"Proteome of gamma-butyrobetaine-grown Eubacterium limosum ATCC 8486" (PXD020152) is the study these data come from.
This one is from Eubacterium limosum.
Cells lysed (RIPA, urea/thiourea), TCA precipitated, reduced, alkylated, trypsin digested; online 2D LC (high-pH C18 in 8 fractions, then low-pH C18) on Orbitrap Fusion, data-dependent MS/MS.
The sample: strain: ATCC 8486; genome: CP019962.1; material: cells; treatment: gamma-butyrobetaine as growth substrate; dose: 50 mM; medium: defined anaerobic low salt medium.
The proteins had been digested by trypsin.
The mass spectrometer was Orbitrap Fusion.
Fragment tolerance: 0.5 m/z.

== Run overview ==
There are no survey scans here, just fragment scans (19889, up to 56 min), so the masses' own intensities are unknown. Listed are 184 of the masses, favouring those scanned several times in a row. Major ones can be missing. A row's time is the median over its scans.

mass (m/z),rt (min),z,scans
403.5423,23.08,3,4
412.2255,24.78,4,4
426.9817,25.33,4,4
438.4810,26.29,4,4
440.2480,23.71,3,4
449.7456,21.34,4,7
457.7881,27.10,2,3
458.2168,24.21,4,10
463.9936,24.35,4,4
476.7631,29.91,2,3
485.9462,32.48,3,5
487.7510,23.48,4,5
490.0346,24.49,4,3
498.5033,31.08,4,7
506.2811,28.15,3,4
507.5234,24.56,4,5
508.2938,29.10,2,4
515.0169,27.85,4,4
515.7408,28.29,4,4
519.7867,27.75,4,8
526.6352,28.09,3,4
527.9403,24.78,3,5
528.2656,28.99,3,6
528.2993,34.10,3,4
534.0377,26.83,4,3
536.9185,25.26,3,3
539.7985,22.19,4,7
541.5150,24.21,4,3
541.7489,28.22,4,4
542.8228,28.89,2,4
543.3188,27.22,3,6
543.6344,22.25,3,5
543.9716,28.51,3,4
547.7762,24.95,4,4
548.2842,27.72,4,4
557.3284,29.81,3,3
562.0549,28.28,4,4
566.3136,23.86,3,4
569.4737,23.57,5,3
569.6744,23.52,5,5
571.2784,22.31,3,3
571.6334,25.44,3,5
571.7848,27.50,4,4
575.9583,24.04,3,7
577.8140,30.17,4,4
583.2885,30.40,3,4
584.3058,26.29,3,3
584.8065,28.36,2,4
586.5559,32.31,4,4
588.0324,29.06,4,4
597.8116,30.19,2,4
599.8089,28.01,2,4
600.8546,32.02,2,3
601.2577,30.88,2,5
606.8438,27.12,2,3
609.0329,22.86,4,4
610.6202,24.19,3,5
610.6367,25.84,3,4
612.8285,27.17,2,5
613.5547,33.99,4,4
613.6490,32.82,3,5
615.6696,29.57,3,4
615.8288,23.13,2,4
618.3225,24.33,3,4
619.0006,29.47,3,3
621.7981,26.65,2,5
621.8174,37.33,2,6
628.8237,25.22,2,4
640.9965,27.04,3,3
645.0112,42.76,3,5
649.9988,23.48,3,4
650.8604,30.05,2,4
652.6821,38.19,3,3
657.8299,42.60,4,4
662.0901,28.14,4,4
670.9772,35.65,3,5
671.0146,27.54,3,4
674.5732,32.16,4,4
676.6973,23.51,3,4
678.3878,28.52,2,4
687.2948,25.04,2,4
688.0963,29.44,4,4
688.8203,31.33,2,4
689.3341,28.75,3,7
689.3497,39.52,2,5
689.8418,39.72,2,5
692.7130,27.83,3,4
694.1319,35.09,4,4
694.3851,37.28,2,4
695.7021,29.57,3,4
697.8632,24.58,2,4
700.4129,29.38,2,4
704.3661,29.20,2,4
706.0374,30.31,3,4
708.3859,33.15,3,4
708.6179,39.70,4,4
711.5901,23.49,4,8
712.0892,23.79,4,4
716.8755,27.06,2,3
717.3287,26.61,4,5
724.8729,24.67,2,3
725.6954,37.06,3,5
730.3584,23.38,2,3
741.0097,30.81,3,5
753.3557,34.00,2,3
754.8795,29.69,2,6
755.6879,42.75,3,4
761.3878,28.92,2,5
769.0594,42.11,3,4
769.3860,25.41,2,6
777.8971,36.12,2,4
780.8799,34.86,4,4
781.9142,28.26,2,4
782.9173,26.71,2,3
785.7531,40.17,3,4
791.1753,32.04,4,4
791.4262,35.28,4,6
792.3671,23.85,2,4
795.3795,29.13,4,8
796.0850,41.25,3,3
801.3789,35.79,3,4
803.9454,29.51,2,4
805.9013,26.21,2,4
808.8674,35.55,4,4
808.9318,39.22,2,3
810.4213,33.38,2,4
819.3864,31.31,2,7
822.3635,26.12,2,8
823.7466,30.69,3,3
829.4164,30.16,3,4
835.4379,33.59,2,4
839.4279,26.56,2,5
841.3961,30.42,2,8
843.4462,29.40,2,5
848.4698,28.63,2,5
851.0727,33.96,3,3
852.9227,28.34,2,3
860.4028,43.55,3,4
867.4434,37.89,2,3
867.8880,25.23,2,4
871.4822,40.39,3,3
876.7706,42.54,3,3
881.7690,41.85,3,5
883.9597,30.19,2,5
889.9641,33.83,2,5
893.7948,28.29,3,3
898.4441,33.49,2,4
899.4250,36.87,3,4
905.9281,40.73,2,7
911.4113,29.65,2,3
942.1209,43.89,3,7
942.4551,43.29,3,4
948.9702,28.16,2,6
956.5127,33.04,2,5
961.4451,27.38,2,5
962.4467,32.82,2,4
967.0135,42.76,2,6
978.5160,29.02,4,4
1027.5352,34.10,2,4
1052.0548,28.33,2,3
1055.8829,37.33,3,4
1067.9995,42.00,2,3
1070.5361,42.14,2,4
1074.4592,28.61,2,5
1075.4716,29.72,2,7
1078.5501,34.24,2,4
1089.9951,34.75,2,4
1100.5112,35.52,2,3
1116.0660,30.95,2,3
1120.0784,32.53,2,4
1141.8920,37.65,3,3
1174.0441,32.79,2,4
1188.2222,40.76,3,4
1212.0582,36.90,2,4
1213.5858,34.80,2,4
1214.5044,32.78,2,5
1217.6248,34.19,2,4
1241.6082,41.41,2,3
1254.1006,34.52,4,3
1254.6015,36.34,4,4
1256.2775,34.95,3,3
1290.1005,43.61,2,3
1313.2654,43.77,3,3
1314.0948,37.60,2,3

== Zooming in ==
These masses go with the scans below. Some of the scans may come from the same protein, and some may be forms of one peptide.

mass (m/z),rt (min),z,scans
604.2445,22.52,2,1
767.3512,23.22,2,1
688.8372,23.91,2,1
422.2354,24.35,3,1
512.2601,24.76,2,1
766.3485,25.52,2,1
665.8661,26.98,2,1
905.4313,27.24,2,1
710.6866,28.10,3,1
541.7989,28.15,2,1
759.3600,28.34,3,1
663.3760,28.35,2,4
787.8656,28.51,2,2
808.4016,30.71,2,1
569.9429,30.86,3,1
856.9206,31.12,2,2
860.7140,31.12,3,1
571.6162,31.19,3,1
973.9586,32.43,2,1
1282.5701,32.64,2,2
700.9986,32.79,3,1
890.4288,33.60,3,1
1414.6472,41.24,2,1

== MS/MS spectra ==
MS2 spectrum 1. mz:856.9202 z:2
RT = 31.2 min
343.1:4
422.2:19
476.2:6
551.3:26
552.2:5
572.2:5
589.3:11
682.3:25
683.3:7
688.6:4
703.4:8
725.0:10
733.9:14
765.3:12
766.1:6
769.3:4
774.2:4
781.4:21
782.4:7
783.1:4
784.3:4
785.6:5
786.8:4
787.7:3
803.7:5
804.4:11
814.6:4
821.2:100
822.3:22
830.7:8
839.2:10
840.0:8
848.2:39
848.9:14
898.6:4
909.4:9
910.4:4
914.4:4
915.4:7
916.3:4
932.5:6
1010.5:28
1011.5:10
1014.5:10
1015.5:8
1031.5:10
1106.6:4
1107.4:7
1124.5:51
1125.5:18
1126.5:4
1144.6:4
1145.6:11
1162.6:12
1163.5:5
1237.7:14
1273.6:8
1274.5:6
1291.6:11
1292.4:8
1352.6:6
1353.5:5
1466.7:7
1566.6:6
Ranked matches: {"FVNDLNTQVMEFQK": "99%"}
Protein: Solute-binding protein family 5 domain-containing protein (B2M23_08295, A0AAC9QU12)
Matched peaks: 343.1 = b3-H2O, 422.2 = y3, 476.2 = b4, 551.3 = y4, 552.2 = y4 iso1, 572.2 = b5-NH3, 589.3 = b5, 682.3 = y5, 683.3 = y5 iso1, 703.4 = b6, 725.0 = y12-H2O^2+, 733.9 = y12^2+, 781.4 = y6, 782.4 = y6 iso1, 804.4 = b7, 848.2 = precursor-H2O^2+, 848.9 = precursor-NH3^2+, 909.4 = y7, 910.4 = y7 iso1, 914.4 = b8-H2O, 915.4 = b8-NH3, 916.3 = b8-NH3 iso1, 932.5 = b8, 1010.5 = y8, 1011.5 = y8 iso1, 1014.5 = b9-NH3, 1015.5 = b9-NH3 iso1, 1031.5 = b9, 1106.6 = y9-H2O, 1107.4 = y9-NH3, 1124.5 = y9, 1125.5 = y9 iso1, 1144.6 = b10-H2O, 1145.6 = b10-NH3, 1162.6 = b10, 1163.5 = b10 iso1, 1237.7 = y10, 1273.6 = b11-H2O, 1291.6 = b11, 1292.4 = b11 iso1, 1352.6 = y11, 1353.5 = y11 iso1, 1466.7 = y12, 1566.6 = b13

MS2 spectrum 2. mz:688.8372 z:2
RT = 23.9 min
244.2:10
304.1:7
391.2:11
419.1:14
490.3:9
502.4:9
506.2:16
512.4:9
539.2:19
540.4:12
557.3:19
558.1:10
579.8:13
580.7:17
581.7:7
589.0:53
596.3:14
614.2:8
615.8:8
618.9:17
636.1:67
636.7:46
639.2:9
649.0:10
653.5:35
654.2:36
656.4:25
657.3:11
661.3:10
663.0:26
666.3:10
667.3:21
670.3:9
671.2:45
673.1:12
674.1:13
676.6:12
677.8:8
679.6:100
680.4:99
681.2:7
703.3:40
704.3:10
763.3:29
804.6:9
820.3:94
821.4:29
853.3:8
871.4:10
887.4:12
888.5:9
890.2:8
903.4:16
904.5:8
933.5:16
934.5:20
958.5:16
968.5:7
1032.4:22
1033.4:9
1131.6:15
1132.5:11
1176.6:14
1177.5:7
Ranked matches: {"TVDQLGGTVDSER": "99%"}
Protein: DUF881 domain-containing protein (B2M23_19250, A0AAC9W4W1)
Matched peaks: 304.1 = y2, 391.2 = y3, 506.2 = y4, 539.2 = b5-H2O, 557.3 = b5, 558.1 = b5 iso1, 589.0 = y11^2+, 596.3 = b6-H2O, 614.2 = b6, 654.2 = b7-NH3, 671.2 = b7, 679.6 = precursor-H2O^2+, 763.3 = y7, 820.3 = y8, 821.4 = y8 iso1, 853.3 = b9-H2O, 871.4 = b9, 933.5 = y9, 968.5 = b10-H2O, 1176.6 = y11, 1177.5 = y11 iso1

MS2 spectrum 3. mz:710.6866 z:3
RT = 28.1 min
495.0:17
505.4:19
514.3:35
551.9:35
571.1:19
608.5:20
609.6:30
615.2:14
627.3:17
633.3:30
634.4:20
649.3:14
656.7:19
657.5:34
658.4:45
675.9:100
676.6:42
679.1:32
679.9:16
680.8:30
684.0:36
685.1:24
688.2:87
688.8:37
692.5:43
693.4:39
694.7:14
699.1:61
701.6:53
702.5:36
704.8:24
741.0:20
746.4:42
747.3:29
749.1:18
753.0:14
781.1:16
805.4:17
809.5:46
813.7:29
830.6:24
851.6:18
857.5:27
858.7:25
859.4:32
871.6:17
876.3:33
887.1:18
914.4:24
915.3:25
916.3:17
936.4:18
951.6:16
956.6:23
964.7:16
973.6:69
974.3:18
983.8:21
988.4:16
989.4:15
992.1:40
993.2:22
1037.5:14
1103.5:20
Ranked matches: {"ALENKNDELNNQLEDLEK as its M+1 isotope": "85%", "none of these": "15%"}
Protein: DUF881 domain-containing protein (B2M23_19250, A0AAC9W4W1)
Matched peaks: 495.0 = y8^2+, 514.3 = b9^2+, 551.9 = y9^2+, 608.5 = y10^2+, 633.3 = y5, 692.5 = b12^2+, 746.4 = y6, 749.1 = b13^2+, 813.7 = b14^2+, 851.6 = y14^2+, 857.5 = y7-NH3, 914.4 = b8, 988.4 = y8, 992.1 = b17^2+

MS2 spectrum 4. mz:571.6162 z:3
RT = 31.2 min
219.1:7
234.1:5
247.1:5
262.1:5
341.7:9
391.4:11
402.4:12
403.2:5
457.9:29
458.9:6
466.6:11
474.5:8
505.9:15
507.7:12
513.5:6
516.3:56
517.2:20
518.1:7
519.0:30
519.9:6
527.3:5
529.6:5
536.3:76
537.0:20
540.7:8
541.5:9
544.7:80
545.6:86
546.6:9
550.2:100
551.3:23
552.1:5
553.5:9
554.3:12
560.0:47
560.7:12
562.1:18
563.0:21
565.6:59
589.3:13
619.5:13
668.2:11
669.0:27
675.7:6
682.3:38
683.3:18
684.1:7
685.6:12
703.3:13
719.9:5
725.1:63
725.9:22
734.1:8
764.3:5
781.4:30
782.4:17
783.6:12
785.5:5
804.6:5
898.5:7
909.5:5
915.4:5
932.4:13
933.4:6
The same neutral mass as scan 1, at another charge and at about the same time. Shared peaks include that scan's b5, b6, b8, y4, y5, y6, y7 and y12^2+.
Ranked matches: {"FVNDLNTQVMEFQK": "99%"}
Protein: Solute-binding protein family 5 domain-containing protein (B2M23_08295, A0AAC9QU12)
Matched peaks: 219.1 = a2, 247.1 = b2, 341.7 = y5^2+, 391.4 = y6^2+, 457.9 = b8-H2O^2+, 466.6 = b8^2+, 505.9 = y8^2+, 516.3 = b9^2+, 551.3 = y4, 552.1 = y4 iso1, 563.0 = y9^2+, 565.6 = precursor-H2O^3+, 589.3 = b5, 619.5 = y10^2+, 682.3 = y5, 683.3 = y5 iso1, 703.3 = b6, 719.9 = b12^2+, 734.1 = y12^2+, 764.3 = y6-NH3, 781.4 = y6, 782.4 = y6 iso1, 909.5 = y7, 915.4 = b8-NH3, 932.4 = b8, 933.4 = b8 iso1

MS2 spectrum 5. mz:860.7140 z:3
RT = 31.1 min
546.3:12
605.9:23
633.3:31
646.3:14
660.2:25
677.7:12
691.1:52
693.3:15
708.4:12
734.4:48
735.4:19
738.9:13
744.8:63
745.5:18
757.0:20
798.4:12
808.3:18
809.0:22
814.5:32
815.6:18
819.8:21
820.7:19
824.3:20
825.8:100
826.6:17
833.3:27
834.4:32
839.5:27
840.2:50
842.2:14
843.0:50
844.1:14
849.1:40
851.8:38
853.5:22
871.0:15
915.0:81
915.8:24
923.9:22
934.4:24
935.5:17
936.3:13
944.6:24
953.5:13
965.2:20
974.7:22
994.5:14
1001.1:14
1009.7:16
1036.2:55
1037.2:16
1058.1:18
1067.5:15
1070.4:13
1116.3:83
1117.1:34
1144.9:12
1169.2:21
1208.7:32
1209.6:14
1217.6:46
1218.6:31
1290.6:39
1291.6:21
Ranked matches: {"GNC(+57.02)DFVM(+15.99)LDTGQYETVTSNDAVK": "99%"}
Protein: Solute-binding protein family 5 domain-containing protein (B2M23_08295, A0AAC9QU12)
Matched peaks: 546.3 = y5, 633.3 = y6, 677.7 = y12^2+ or b12^2+, 693.3 = b6, 734.4 = y7, 735.4 = y7 iso1, 757.0 = y14^2+, 814.5 = y15^2+, 824.3 = b14^2+, 833.3 = y8, 840.2 = b7, 871.0 = y16^2+, 915.0 = b16-H2O^2+, 923.9 = b16^2+, 934.4 = y9, 935.5 = y9 iso1, 944.6 = y17^2+, 1067.5 = y19^2+, 1208.7 = b22-H2O^2+, 1217.6 = b22^2+

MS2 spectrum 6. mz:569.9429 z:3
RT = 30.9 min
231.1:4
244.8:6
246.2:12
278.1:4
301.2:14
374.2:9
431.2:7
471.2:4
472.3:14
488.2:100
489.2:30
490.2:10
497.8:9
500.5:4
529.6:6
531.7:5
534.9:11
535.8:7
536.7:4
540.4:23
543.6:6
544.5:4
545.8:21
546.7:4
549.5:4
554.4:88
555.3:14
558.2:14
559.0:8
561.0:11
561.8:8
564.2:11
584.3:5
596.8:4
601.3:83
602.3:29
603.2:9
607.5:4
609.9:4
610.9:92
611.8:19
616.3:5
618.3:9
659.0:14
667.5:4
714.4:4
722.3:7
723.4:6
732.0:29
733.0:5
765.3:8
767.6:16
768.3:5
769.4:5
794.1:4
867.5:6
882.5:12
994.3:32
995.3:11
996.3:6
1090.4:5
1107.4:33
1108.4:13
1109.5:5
Ranked matches: {"YNNPEFNDLINQAR": "99%"}
Protein: Solute-binding protein family 5 domain-containing protein (B2M23_08295, A0AAC9QU12)
Matched peaks: 246.2 = y2, 278.1 = b2, 301.2 = y5^2+, 374.2 = y3, 431.2 = b7-H2O^2+, 472.3 = y8^2+, 488.2 = y4, 497.8 = b8^2+, 545.8 = y9^2+, 554.4 = b9^2+, 564.2 = precursor-H2O^3+, 584.3 = y5-NH3, 601.3 = y5, 602.3 = y5 iso1, 618.3 = b5, 659.0 = y11^2+ or b11-H2O^2+, 714.4 = y6, 732.0 = b12^2+, 765.3 = b6, 767.6 = b13^2+, 994.3 = b8, 995.3 = b8 iso1, 1107.4 = b9, 1108.4 = b9 iso1

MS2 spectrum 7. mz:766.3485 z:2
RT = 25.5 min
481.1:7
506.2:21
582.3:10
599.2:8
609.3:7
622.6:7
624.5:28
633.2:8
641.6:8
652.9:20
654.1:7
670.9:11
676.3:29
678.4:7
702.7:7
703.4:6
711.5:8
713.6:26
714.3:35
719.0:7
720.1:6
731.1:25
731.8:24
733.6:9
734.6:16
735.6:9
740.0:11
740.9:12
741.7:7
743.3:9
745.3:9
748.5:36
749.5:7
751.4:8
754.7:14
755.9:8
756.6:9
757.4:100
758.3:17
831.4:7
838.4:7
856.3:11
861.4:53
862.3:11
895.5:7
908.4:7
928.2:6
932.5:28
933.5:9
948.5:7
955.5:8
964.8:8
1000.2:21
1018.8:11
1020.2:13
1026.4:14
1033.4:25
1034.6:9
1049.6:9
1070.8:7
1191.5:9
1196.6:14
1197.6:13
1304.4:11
Ranked matches: {"M(+15.99)TSYTAGQGIEMAR": "90%"}
Protein: Solute-binding protein family 5 domain-containing protein (B2M23_08295, A0AAC9QU12)
Matched peaks: 481.1 = b4-H2O, 506.2 = y4, 676.3 = y6, 757.4 = precursor-H2O^2+, 838.4 = b8-H2O, 856.3 = b8, 861.4 = y8, 862.3 = y8 iso1, 932.5 = y9, 933.5 = y9 iso1, 1026.4 = b10, 1033.4 = y10, 1196.6 = y11, 1197.6 = y11 iso1

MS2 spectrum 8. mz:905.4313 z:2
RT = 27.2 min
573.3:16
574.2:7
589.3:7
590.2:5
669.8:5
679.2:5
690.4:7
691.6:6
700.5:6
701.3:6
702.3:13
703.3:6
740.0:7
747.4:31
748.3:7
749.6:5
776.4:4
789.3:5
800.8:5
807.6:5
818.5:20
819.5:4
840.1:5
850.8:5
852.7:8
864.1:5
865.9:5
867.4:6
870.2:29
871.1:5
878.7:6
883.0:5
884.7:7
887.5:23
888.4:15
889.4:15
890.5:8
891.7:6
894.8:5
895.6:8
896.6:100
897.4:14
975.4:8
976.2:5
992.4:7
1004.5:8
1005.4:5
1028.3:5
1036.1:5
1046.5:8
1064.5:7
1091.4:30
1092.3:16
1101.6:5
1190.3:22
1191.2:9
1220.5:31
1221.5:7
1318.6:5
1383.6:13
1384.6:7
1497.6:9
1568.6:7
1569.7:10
Ranked matches: {"QLANYESDAAGTDDVIK": "99%"}
Protein: DUF881 domain-containing protein (B2M23_19250, A0AAC9W4W1)
Matched peaks: 573.3 = b5-NH3, 574.2 = b5-NH3 iso1, 589.3 = y5, 690.4 = y6, 701.3 = b6-H2O, 702.3 = b6-NH3, 703.3 = b6-NH3 iso1, 747.4 = y7, 748.3 = y7 iso1, 789.3 = b7-NH3, 818.5 = y8, 819.5 = y8 iso1, 896.6 = precursor-H2O^2+, 975.4 = b9-NH3, 976.2 = b9-NH3 iso1, 992.4 = b9, 1004.5 = y10, 1005.4 = y10 iso1, 1046.5 = b10-NH3, 1091.4 = y11, 1092.3 = y11 iso1, 1220.5 = y12, 1318.6 = b13-H2O, 1383.6 = y13, 1384.6 = y13 iso1, 1497.6 = y14, 1568.6 = y15

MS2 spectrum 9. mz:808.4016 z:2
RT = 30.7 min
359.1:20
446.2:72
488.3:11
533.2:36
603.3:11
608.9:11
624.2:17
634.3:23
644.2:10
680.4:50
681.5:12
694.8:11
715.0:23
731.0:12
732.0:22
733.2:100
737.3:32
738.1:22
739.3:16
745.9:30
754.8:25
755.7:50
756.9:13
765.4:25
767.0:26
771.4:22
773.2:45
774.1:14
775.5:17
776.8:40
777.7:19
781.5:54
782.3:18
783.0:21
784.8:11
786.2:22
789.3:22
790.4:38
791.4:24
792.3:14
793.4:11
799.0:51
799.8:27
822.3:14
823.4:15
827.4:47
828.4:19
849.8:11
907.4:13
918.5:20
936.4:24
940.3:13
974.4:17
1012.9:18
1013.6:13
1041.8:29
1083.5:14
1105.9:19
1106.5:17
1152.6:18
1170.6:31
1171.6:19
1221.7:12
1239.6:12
Ranked matches: {"GTVTTSEIFFSSPSR": "90%"}
Protein: Selenium metabolism hydrolase (B2M23_18850, A0AAC9W522)
Matched peaks: 359.1 = b4 or y3, 446.2 = y4, 533.2 = y5, 680.4 = y6, 681.5 = y6 iso1, 771.4 = b8-H2O, 789.3 = b8, 799.0 = precursor-H2O^2+, 827.4 = y7, 828.4 = y7 iso1, 918.5 = b9-H2O, 936.4 = b9, 1083.5 = b10, 1152.6 = b11-H2O, 1170.6 = b11, 1171.6 = b11 iso1, 1239.6 = b12-H2O or y11-H2O

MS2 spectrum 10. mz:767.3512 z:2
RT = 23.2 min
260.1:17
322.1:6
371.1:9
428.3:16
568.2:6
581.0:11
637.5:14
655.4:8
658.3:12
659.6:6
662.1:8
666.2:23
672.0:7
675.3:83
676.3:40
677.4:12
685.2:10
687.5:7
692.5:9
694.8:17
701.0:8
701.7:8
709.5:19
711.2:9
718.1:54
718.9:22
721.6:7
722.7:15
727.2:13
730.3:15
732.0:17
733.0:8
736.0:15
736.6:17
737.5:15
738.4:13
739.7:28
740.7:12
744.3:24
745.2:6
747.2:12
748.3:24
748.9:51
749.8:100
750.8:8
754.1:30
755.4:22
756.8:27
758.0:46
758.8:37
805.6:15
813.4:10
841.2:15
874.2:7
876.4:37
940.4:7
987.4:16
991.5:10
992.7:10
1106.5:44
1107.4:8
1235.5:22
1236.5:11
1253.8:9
Ranked matches: {"ALNEN(+0.98)DAEEGTEIK": "98%"}
Protein: Selenium metabolism hydrolase (B2M23_18850, A0AAC9W522)
Matched peaks: 260.1 = y2, 428.3 = b4, 658.3 = b6 or y6-H2O, 675.3 = y12^2+, 711.2 = b7-H2O, 732.0 = y13^2+, 758.0 = precursor-H2O^2+, 876.4 = y8, 987.4 = b9, 991.5 = y9, 1106.5 = y10, 1107.4 = y10 iso1, 1235.5 = y11, 1236.5 = y11 iso1

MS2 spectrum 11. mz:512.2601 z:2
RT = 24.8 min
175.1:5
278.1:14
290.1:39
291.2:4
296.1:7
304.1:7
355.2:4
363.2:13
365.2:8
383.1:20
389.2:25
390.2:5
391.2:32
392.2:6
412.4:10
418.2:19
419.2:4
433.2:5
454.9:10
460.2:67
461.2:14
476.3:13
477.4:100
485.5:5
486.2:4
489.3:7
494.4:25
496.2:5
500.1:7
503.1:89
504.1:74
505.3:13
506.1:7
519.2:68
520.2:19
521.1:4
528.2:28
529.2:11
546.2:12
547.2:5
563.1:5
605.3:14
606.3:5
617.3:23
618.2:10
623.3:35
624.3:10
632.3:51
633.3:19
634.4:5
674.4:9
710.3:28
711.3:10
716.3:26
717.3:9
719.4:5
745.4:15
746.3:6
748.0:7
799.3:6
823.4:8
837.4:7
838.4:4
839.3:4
Ranked matches: {"EALSYAVDR": "99%"}
Protein: Solute-binding protein family 5 domain-containing protein (B2M23_08295, A0AAC9QU12)
Matched peaks: 175.1 = y1, 290.1 = y2, 296.1 = b3-H2O, 383.1 = b4-H2O, 389.2 = y3, 390.2 = y3 iso1, 412.4 = y7^2+, 460.2 = y4, 461.2 = y4 iso1, 503.1 = precursor-H2O^2+, 546.2 = b5-H2O, 547.2 = b5-H2O iso1, 605.3 = y5-H2O, 617.3 = b6-H2O, 618.2 = b6-H2O iso1, 623.3 = y5, 624.3 = y5 iso1, 710.3 = y6, 711.3 = y6 iso1, 716.3 = b7-H2O, 717.3 = b7-H2O iso1, 823.4 = y7

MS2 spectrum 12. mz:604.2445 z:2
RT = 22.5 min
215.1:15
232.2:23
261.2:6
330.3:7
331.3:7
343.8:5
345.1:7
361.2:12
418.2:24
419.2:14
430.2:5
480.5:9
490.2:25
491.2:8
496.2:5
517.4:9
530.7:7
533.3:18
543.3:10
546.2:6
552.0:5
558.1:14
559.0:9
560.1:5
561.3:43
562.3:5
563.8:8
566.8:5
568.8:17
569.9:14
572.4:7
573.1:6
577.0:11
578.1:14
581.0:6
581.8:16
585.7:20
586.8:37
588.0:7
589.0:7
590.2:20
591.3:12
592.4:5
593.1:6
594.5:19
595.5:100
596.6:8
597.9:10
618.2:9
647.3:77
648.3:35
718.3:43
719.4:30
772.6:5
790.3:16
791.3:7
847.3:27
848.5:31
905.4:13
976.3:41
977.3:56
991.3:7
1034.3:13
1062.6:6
Ranked matches: {"AC(+57.02)EEAGGDWGR": "99%"}
Protein: Solute-binding protein family 5 domain-containing protein (B2M23_08295, A0AAC9QU12)
Matched peaks: 215.1 = y2-NH3, 232.2 = y2, 361.2 = b3, 418.2 = y3, 490.2 = b4, 491.2 = b4 iso1, 533.3 = y4, 543.3 = b5-H2O, 561.3 = b5, 562.3 = b5 iso1, 568.8 = y10^2+, 573.1 = y5-NH3, 590.2 = y5, 595.5 = precursor-H2O^2+, 618.2 = b6, 647.3 = y6, 648.3 = y6 iso1, 718.3 = y7, 790.3 = b8, 791.3 = b8 iso1, 847.3 = y8, 976.3 = y9 or b9

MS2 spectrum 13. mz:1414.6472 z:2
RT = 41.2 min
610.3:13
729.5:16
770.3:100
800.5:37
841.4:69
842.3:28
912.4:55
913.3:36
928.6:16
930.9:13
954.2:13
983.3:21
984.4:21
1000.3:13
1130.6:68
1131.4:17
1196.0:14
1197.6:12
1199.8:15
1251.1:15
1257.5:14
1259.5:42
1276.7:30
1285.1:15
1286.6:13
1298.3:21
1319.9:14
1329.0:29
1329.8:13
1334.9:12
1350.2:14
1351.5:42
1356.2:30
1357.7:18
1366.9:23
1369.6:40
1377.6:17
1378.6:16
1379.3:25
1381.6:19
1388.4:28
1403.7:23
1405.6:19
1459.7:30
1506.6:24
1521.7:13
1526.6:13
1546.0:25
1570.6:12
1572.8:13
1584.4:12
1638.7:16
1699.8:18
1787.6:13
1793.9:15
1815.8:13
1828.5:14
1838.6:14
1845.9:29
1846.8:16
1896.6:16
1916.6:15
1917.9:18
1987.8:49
Ranked matches: no peptide assigned

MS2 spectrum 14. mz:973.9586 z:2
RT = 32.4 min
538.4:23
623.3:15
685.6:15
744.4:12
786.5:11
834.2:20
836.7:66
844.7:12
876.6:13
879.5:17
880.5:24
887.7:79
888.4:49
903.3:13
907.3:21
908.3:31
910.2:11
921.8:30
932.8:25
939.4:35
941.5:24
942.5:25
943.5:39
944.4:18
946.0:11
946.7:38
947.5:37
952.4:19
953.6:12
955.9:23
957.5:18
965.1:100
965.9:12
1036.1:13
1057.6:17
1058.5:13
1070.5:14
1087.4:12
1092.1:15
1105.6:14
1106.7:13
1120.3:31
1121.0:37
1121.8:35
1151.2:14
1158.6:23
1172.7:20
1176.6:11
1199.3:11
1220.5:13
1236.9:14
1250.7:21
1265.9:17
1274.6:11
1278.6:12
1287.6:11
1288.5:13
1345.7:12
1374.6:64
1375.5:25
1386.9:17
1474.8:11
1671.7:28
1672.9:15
Ranked matches: {"QM(+15.99)PTVSDDGLTYSFELK": "99%"}
Protein: Solute-binding protein family 5 domain-containing protein (B2M23_08295, A0AAC9QU12)
Matched peaks: 623.3 = y5, 786.5 = y6, 836.7 = y15^2+, 887.7 = y7, 910.2 = y16^2+, 965.1 = precursor-H2O^2+, 1057.6 = y9, 1058.5 = y9 iso1, 1172.7 = y10, 1287.6 = y11, 1374.6 = y12, 1375.5 = y12 iso1, 1671.7 = y15, 1672.9 = y15 iso1

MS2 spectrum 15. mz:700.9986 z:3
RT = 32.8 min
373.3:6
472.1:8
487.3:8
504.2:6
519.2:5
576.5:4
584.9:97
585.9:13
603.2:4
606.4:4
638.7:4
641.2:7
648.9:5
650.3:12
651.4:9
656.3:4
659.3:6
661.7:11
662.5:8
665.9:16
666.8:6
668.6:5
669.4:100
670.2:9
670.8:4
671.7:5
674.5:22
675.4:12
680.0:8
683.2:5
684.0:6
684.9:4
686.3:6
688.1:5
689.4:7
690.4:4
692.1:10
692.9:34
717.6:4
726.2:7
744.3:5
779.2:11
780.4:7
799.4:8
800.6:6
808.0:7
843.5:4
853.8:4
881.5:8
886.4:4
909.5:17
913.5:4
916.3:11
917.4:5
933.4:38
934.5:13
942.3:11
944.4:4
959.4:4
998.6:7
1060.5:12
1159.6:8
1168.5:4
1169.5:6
Ranked matches: {"GLLGYNDSLPEYEYNPEK": "99%"}
Protein: Solute-binding protein family 5 domain-containing protein (B2M23_08295, A0AAC9QU12)
Matched peaks: 373.3 = y3, 487.3 = y4, 504.2 = b5, 584.9 = y9^2+, 650.3 = y5, 661.7 = b12^2+, 779.2 = y6, 780.4 = y6 iso1, 909.5 = y15^2+, 933.4 = b9, 934.5 = b9 iso1, 942.3 = y7, 1159.6 = b11, 1168.5 = y9

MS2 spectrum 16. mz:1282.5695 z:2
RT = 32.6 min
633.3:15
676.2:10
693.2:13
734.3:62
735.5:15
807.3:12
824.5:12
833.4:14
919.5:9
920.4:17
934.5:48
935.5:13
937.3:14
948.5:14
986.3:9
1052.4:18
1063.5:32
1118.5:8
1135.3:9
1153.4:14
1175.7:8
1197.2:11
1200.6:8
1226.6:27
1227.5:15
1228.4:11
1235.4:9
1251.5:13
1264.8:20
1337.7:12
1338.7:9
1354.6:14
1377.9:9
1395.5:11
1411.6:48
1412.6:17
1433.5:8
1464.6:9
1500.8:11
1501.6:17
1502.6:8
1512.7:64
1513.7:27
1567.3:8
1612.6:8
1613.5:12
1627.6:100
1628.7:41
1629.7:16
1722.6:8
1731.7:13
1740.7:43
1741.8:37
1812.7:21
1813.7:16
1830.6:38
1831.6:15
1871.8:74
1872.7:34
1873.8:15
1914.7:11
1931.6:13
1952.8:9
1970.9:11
Compared with scan 5, this peptide measures about 16.00 Da lighter. The peaks in common include that scan's b6, y6, y7, y8 and y9.
Ranked matches: {"GNC(+57.02)DFVMLDTGQYETVTSNDAVK": "99%"}
Protein: Solute-binding protein family 5 domain-containing protein (B2M23_08295, A0AAC9QU12)
Matched peaks: 633.3 = y6, 676.2 = b6-NH3, 693.2 = b6, 734.3 = y7, 735.5 = y7 iso1, 807.3 = b7-NH3, 833.4 = y8, 920.4 = b8-NH3, 934.5 = y9, 935.5 = y9 iso1, 937.3 = b8, 1052.4 = b9, 1063.5 = y10, 1153.4 = b10, 1197.2 = y21^2+, 1226.6 = y11, 1227.5 = y11 iso1, 1354.6 = y12, 1411.6 = y13, 1412.6 = y13 iso1, 1501.6 = b13, 1502.6 = b13 iso1, 1512.7 = y14, 1513.7 = y14 iso1, 1612.6 = b14-H2O, 1613.5 = b14-NH3, 1627.6 = y15, 1628.7 = y15 iso1, 1731.7 = b15, 1740.7 = y16, 1741.8 = y16 iso1, 1812.7 = b16-H2O, 1830.6 = b16, 1831.6 = b16 iso1, 1871.8 = y17, 1872.7 = y17 iso1, 1914.7 = b17-NH3, 1931.6 = b17, 1952.8 = y18-H2O, 1970.9 = y18

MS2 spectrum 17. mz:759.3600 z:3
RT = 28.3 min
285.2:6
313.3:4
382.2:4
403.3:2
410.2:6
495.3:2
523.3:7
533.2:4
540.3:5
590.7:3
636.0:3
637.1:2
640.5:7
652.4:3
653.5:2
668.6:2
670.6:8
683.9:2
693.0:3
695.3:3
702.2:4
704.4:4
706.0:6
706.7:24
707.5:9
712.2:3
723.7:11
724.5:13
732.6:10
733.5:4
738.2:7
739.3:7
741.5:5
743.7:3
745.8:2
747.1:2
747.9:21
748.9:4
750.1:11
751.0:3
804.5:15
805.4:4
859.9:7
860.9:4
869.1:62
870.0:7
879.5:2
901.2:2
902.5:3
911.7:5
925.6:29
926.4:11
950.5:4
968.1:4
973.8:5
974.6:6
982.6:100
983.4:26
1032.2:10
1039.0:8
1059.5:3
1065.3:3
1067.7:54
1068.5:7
Ranked matches: {"AAGINIELSQVDHAGYNDM(+15.99)NK": "99%"}
Protein: Solute-binding protein family 5 domain-containing protein (B2M23_08295, A0AAC9QU12)
Matched peaks: 313.3 = b4, 540.3 = b6, 652.4 = b7-NH3, 704.4 = y12^2+, 747.9 = y13^2+, 804.5 = y14^2+, 869.1 = y15^2+, 925.6 = y16^2+, 982.6 = y17^2+, 1039.0 = y18^2+, 1067.7 = y19^2+

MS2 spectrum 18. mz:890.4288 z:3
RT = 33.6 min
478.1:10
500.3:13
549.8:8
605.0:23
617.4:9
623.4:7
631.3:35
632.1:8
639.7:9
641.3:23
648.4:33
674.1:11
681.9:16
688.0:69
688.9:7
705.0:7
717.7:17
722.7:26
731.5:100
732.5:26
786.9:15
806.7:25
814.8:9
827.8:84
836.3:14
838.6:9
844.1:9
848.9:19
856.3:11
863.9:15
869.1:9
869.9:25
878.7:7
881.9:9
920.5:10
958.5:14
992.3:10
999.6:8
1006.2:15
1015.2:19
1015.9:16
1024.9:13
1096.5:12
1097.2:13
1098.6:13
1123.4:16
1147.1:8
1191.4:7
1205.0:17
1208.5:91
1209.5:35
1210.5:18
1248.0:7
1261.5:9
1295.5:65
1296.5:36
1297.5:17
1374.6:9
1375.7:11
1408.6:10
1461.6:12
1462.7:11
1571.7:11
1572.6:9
Ranked matches: {"M(+15.99)HSFNPVGLVYLSPNNEIYTDSR": "98%"}
Protein: Solute-binding protein family 5 domain-containing protein (B2M23_08295, A0AAC9QU12)
Matched peaks: 478.1 = y4, 500.3 = b9^2+, 549.8 = b10^2+, 631.3 = b11^2+, 641.3 = y5, 648.4 = y11^2+, 688.0 = b12^2+, 705.0 = y12^2+, 731.5 = b13^2+, 786.9 = y13^2+, 827.8 = b15-H2O^2+, 958.5 = b17^2+, 999.6 = b9, 1015.2 = b18^2+, 1096.5 = b19^2+, 1098.6 = b10, 1147.1 = b20^2+, 1191.4 = y10-NH3, 1205.0 = b21^2+, 1208.5 = y10, 1209.5 = y10 iso1, 1248.0 = b22^2+, 1261.5 = b11 or y22^2+, 1295.5 = y11, 1296.5 = y11 iso1, 1374.6 = b12, 1408.6 = y12, 1461.6 = b13, 1462.7 = b13 iso1, 1571.7 = y13, 1572.6 = y13 iso1

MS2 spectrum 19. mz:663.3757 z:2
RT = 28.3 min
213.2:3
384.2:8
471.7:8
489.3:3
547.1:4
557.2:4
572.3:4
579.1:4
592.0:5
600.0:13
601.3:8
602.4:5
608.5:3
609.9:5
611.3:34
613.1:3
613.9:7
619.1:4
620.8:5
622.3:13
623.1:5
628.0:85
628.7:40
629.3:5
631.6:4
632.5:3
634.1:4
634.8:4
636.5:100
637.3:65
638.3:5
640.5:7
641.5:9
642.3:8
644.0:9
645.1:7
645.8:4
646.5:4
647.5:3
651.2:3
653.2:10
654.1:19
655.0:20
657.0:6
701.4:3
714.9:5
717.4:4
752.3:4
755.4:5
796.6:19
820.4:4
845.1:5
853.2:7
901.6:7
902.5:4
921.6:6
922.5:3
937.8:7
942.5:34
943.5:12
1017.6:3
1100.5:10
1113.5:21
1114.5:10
Ranked matches: {"VIGNPQDLSAAIK": "99%"}
Protein: DUF881 domain-containing protein (B2M23_19250, A0AAC9W4W1)
Matched peaks: 213.2 = b2, 384.2 = b4, 489.3 = y5, 654.1 = precursor-H2O^2+, 717.4 = y7, 820.4 = b8-NH3, 942.5 = y9, 943.5 = y9 iso1, 1113.5 = y11, 1114.5 = y11 iso1

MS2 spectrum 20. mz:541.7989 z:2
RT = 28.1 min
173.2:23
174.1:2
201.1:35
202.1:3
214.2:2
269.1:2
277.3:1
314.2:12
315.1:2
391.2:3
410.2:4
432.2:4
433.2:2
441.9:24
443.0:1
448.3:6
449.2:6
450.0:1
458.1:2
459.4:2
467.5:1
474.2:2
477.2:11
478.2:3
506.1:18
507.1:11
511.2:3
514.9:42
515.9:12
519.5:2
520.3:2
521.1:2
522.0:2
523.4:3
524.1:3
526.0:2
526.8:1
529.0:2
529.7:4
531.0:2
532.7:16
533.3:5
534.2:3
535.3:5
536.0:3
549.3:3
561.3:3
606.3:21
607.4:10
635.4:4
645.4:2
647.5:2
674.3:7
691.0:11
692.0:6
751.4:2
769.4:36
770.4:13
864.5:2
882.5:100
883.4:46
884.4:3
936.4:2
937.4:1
Ranked matches: {"TVLYGTGPFK": "99%"}
Protein: Solute-binding protein family 5 domain-containing protein (B2M23_08295, A0AAC9QU12)
Matched peaks: 173.2 = a2, 201.1 = b2, 314.2 = b3, 391.2 = y3, 441.9 = y8^2+, 448.3 = y4, 449.2 = a4, 477.2 = b4, 478.2 = b4 iso1, 532.7 = precursor-H2O^2+, 549.3 = y5, 606.3 = y6, 607.4 = y6 iso1, 635.4 = b6, 674.3 = b7-H2O, 769.4 = y7, 770.4 = y7 iso1, 864.5 = y8-H2O, 882.5 = y8, 883.4 = y8 iso1, 936.4 = b9, 937.4 = b9 iso1

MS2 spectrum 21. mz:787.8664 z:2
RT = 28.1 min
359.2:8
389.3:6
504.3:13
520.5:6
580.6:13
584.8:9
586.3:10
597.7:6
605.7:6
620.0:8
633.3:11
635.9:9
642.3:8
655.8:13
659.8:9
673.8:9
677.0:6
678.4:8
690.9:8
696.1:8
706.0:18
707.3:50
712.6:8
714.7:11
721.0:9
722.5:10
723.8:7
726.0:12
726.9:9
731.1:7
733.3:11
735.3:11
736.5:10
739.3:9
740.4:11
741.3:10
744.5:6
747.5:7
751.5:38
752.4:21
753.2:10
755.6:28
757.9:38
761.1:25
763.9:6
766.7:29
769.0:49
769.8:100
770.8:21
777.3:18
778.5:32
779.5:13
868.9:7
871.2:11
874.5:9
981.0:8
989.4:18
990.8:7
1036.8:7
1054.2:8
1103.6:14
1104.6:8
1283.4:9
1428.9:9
Ranked matches: {"NDELNN(+0.98)QLEDLEK": "85%", "none of these": "15%"}
Protein: DUF881 domain-containing protein (B2M23_19250, A0AAC9W4W1)
Matched peaks: 359.2 = b3, 389.3 = y3, 504.3 = y4, 586.3 = b5, 633.3 = y5, 731.1 = y12^2+, 778.5 = precursor-H2O^2+, 874.5 = y7, 989.4 = y8, 1103.6 = y9, 1104.6 = y9 iso1

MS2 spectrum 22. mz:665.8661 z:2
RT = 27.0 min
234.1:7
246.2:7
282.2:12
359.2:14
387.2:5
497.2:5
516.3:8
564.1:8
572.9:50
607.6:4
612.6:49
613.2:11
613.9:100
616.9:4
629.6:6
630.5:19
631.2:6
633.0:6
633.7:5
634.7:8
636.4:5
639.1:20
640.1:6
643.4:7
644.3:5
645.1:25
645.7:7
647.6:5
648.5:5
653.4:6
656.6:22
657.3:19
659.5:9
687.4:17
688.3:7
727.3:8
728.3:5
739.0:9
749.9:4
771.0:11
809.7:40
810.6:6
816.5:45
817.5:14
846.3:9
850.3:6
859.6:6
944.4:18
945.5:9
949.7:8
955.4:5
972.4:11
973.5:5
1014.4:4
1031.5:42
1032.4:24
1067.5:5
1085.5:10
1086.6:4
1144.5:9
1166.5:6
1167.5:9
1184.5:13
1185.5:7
Ranked matches: {"VSISQEDNVLVK": "99%"}
Protein: DUF881 domain-containing protein (B2M23_19250, A0AAC9W4W1)
Matched peaks: 246.2 = y2, 282.2 = b3-H2O, 359.2 = y3, 387.2 = b4, 497.2 = b5-H2O, 516.3 = y9^2+, 572.9 = y10^2+, 656.6 = precursor-H2O^2+, 687.4 = y6, 688.3 = y6 iso1, 816.5 = y7, 817.5 = y7 iso1, 944.4 = y8, 945.5 = y8 iso1, 955.4 = b9-NH3, 972.4 = b9, 973.5 = b9 iso1, 1014.4 = y9-NH3, 1031.5 = y9, 1032.4 = y9 iso1, 1067.5 = b10-H2O, 1085.5 = b10, 1086.6 = b10 iso1, 1144.5 = y10, 1166.5 = b11-H2O, 1167.5 = b11-NH3, 1184.5 = b11, 1185.5 = b11 iso1

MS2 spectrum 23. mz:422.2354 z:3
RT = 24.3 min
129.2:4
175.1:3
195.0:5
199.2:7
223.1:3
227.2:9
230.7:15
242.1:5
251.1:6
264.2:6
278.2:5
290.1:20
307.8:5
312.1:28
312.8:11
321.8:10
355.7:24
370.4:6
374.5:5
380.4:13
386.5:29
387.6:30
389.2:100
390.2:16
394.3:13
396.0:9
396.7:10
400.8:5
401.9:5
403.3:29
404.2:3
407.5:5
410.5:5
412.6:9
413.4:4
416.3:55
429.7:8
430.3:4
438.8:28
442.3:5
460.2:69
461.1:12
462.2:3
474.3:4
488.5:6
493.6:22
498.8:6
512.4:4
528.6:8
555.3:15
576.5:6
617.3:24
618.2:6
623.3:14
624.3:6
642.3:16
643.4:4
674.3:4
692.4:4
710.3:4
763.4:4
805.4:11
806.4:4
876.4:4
Relative to scan 11, this peptide measures about 241.18 Da heavier. Shared peaks include scan 11's y1, y2, y3, y4, y5, y6 and y7^2+.
Ranked matches: {"IKEALSYAVDR": "99%"}
Protein: Solute-binding protein family 5 domain-containing protein (B2M23_08295, A0AAC9QU12)
Matched peaks: 175.1 = y1, 195.0 = y3^2+, 230.7 = y4^2+, 242.1 = b2, 278.2 = b5^2+, 290.1 = y2, 312.1 = y5^2+, 321.8 = b6^2+, 355.7 = y6^2+, 389.2 = y3, 390.2 = y3 iso1, 394.3 = b7-H2O^2+, 403.3 = b7^2+ or y7-H2O^2+, 412.6 = y7^2+, 416.3 = precursor-H2O^3+, 438.8 = b8^2+ or y8-H2O^2+, 460.2 = y4, 461.1 = y4 iso1, 512.4 = y9^2+, 555.3 = b5, 576.5 = y10^2+, 623.3 = y5, 642.3 = b6, 643.4 = b6 iso1, 710.3 = y6, 805.4 = b7, 806.4 = b7 iso1

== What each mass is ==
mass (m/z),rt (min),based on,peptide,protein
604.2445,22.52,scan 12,AC(+57.02)EEAGGDWGR,Solute-binding protein family 5 domain-containing protein (A0AAC9QU12)
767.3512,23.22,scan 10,ALNEN(+0.98)DAEEGTEIK,Selenium metabolism hydrolase (A0AAC9W522)
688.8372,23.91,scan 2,TVDQLGGTVDSER,DUF881 domain-containing protein (A0AAC9W4W1)
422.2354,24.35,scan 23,IKEALSYAVDR,Solute-binding protein family 5 domain-containing protein (A0AAC9QU12)
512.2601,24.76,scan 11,EALSYAVDR,Solute-binding protein family 5 domain-containing protein (A0AAC9QU12)
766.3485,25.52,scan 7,M(+15.99)TSYTAGQGIEMAR,Solute-binding protein family 5 domain-containing protein (A0AAC9QU12)
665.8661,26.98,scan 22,VSISQEDNVLVK,DUF881 domain-containing protein (A0AAC9W4W1)
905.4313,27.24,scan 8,QLANYESDAAGTDDVIK,DUF881 domain-containing protein (A0AAC9W4W1)
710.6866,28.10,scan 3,ALENKNDELNNQLEDLEK as its M+1 isotope,DUF881 domain-containing protein (A0AAC9W4W1)
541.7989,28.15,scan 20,TVLYGTGPFK,Solute-binding protein family 5 domain-containing protein (A0AAC9QU12)
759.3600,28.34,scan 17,AAGINIELSQVDHAGYNDM(+15.99)NK,Solute-binding protein family 5 domain-containing protein (A0AAC9QU12)
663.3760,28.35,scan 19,VIGNPQDLSAAIK,DUF881 domain-containing protein (A0AAC9W4W1)
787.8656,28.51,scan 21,NDELNN(+0.98)QLEDLEK,DUF881 domain-containing protein (A0AAC9W4W1)
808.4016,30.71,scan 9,GTVTTSEIFFSSPSR,Selenium metabolism hydrolase (A0AAC9W522)
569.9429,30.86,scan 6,YNNPEFNDLINQAR,Solute-binding protein family 5 domain-containing protein (A0AAC9QU12)
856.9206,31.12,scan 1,FVNDLNTQVMEFQK,Solute-binding protein family 5 domain-containing protein (A0AAC9QU12)
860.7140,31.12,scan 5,GNC(+57.02)DFVM(+15.99)LDTGQYETVTSNDAVK,Solute-binding protein family 5 domain-containing protein (A0AAC9QU12)
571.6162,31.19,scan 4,FVNDLNTQVMEFQK,Solute-binding protein family 5 domain-containing protein (A0AAC9QU12)
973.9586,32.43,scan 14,QM(+15.99)PTVSDDGLTYSFELK,Solute-binding protein family 5 domain-containing protein (A0AAC9QU12)
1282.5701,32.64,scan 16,GNC(+57.02)DFVMLDTGQYETVTSNDAVK,Solute-binding protein family 5 domain-containing protein (A0AAC9QU12)
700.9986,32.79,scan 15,GLLGYNDSLPEYEYNPEK,Solute-binding protein family 5 domain-containing protein (A0AAC9QU12)
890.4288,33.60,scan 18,M(+15.99)HSFNPVGLVYLSPNNEIYTDSR,Solute-binding protein family 5 domain-containing protein (A0AAC9QU12)
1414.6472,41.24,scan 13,unassigned,-

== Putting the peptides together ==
- Scans 1, 4, 5, 6, 7, 11, 12, 14, 15, 16, 17, 18, 20 and 23: 12 peptides of Solute-binding protein family 5 domain-containing protein (B2M23_08295, A0AAC9QU12). These scans cover residues 85-101, 189-223, 241-277, 280-313, 335-352, 392-412 and 450-463 of its 524 residues.
- Scans 2, 3, 8, 19, 21 and 22: 6 peptides of DUF881 domain-containing protein (B2M23_19250, A0AAC9W4W1). These scans cover residues 26-38, 48-82, 178-190 and 206-217 of its 238 residues.
- Scans 9 and 10: 2 peptides of Selenium metabolism hydrolase (B2M23_18850, A0AAC9W522). These scans cover residues 220-233 and 256-270 of its 436 residues.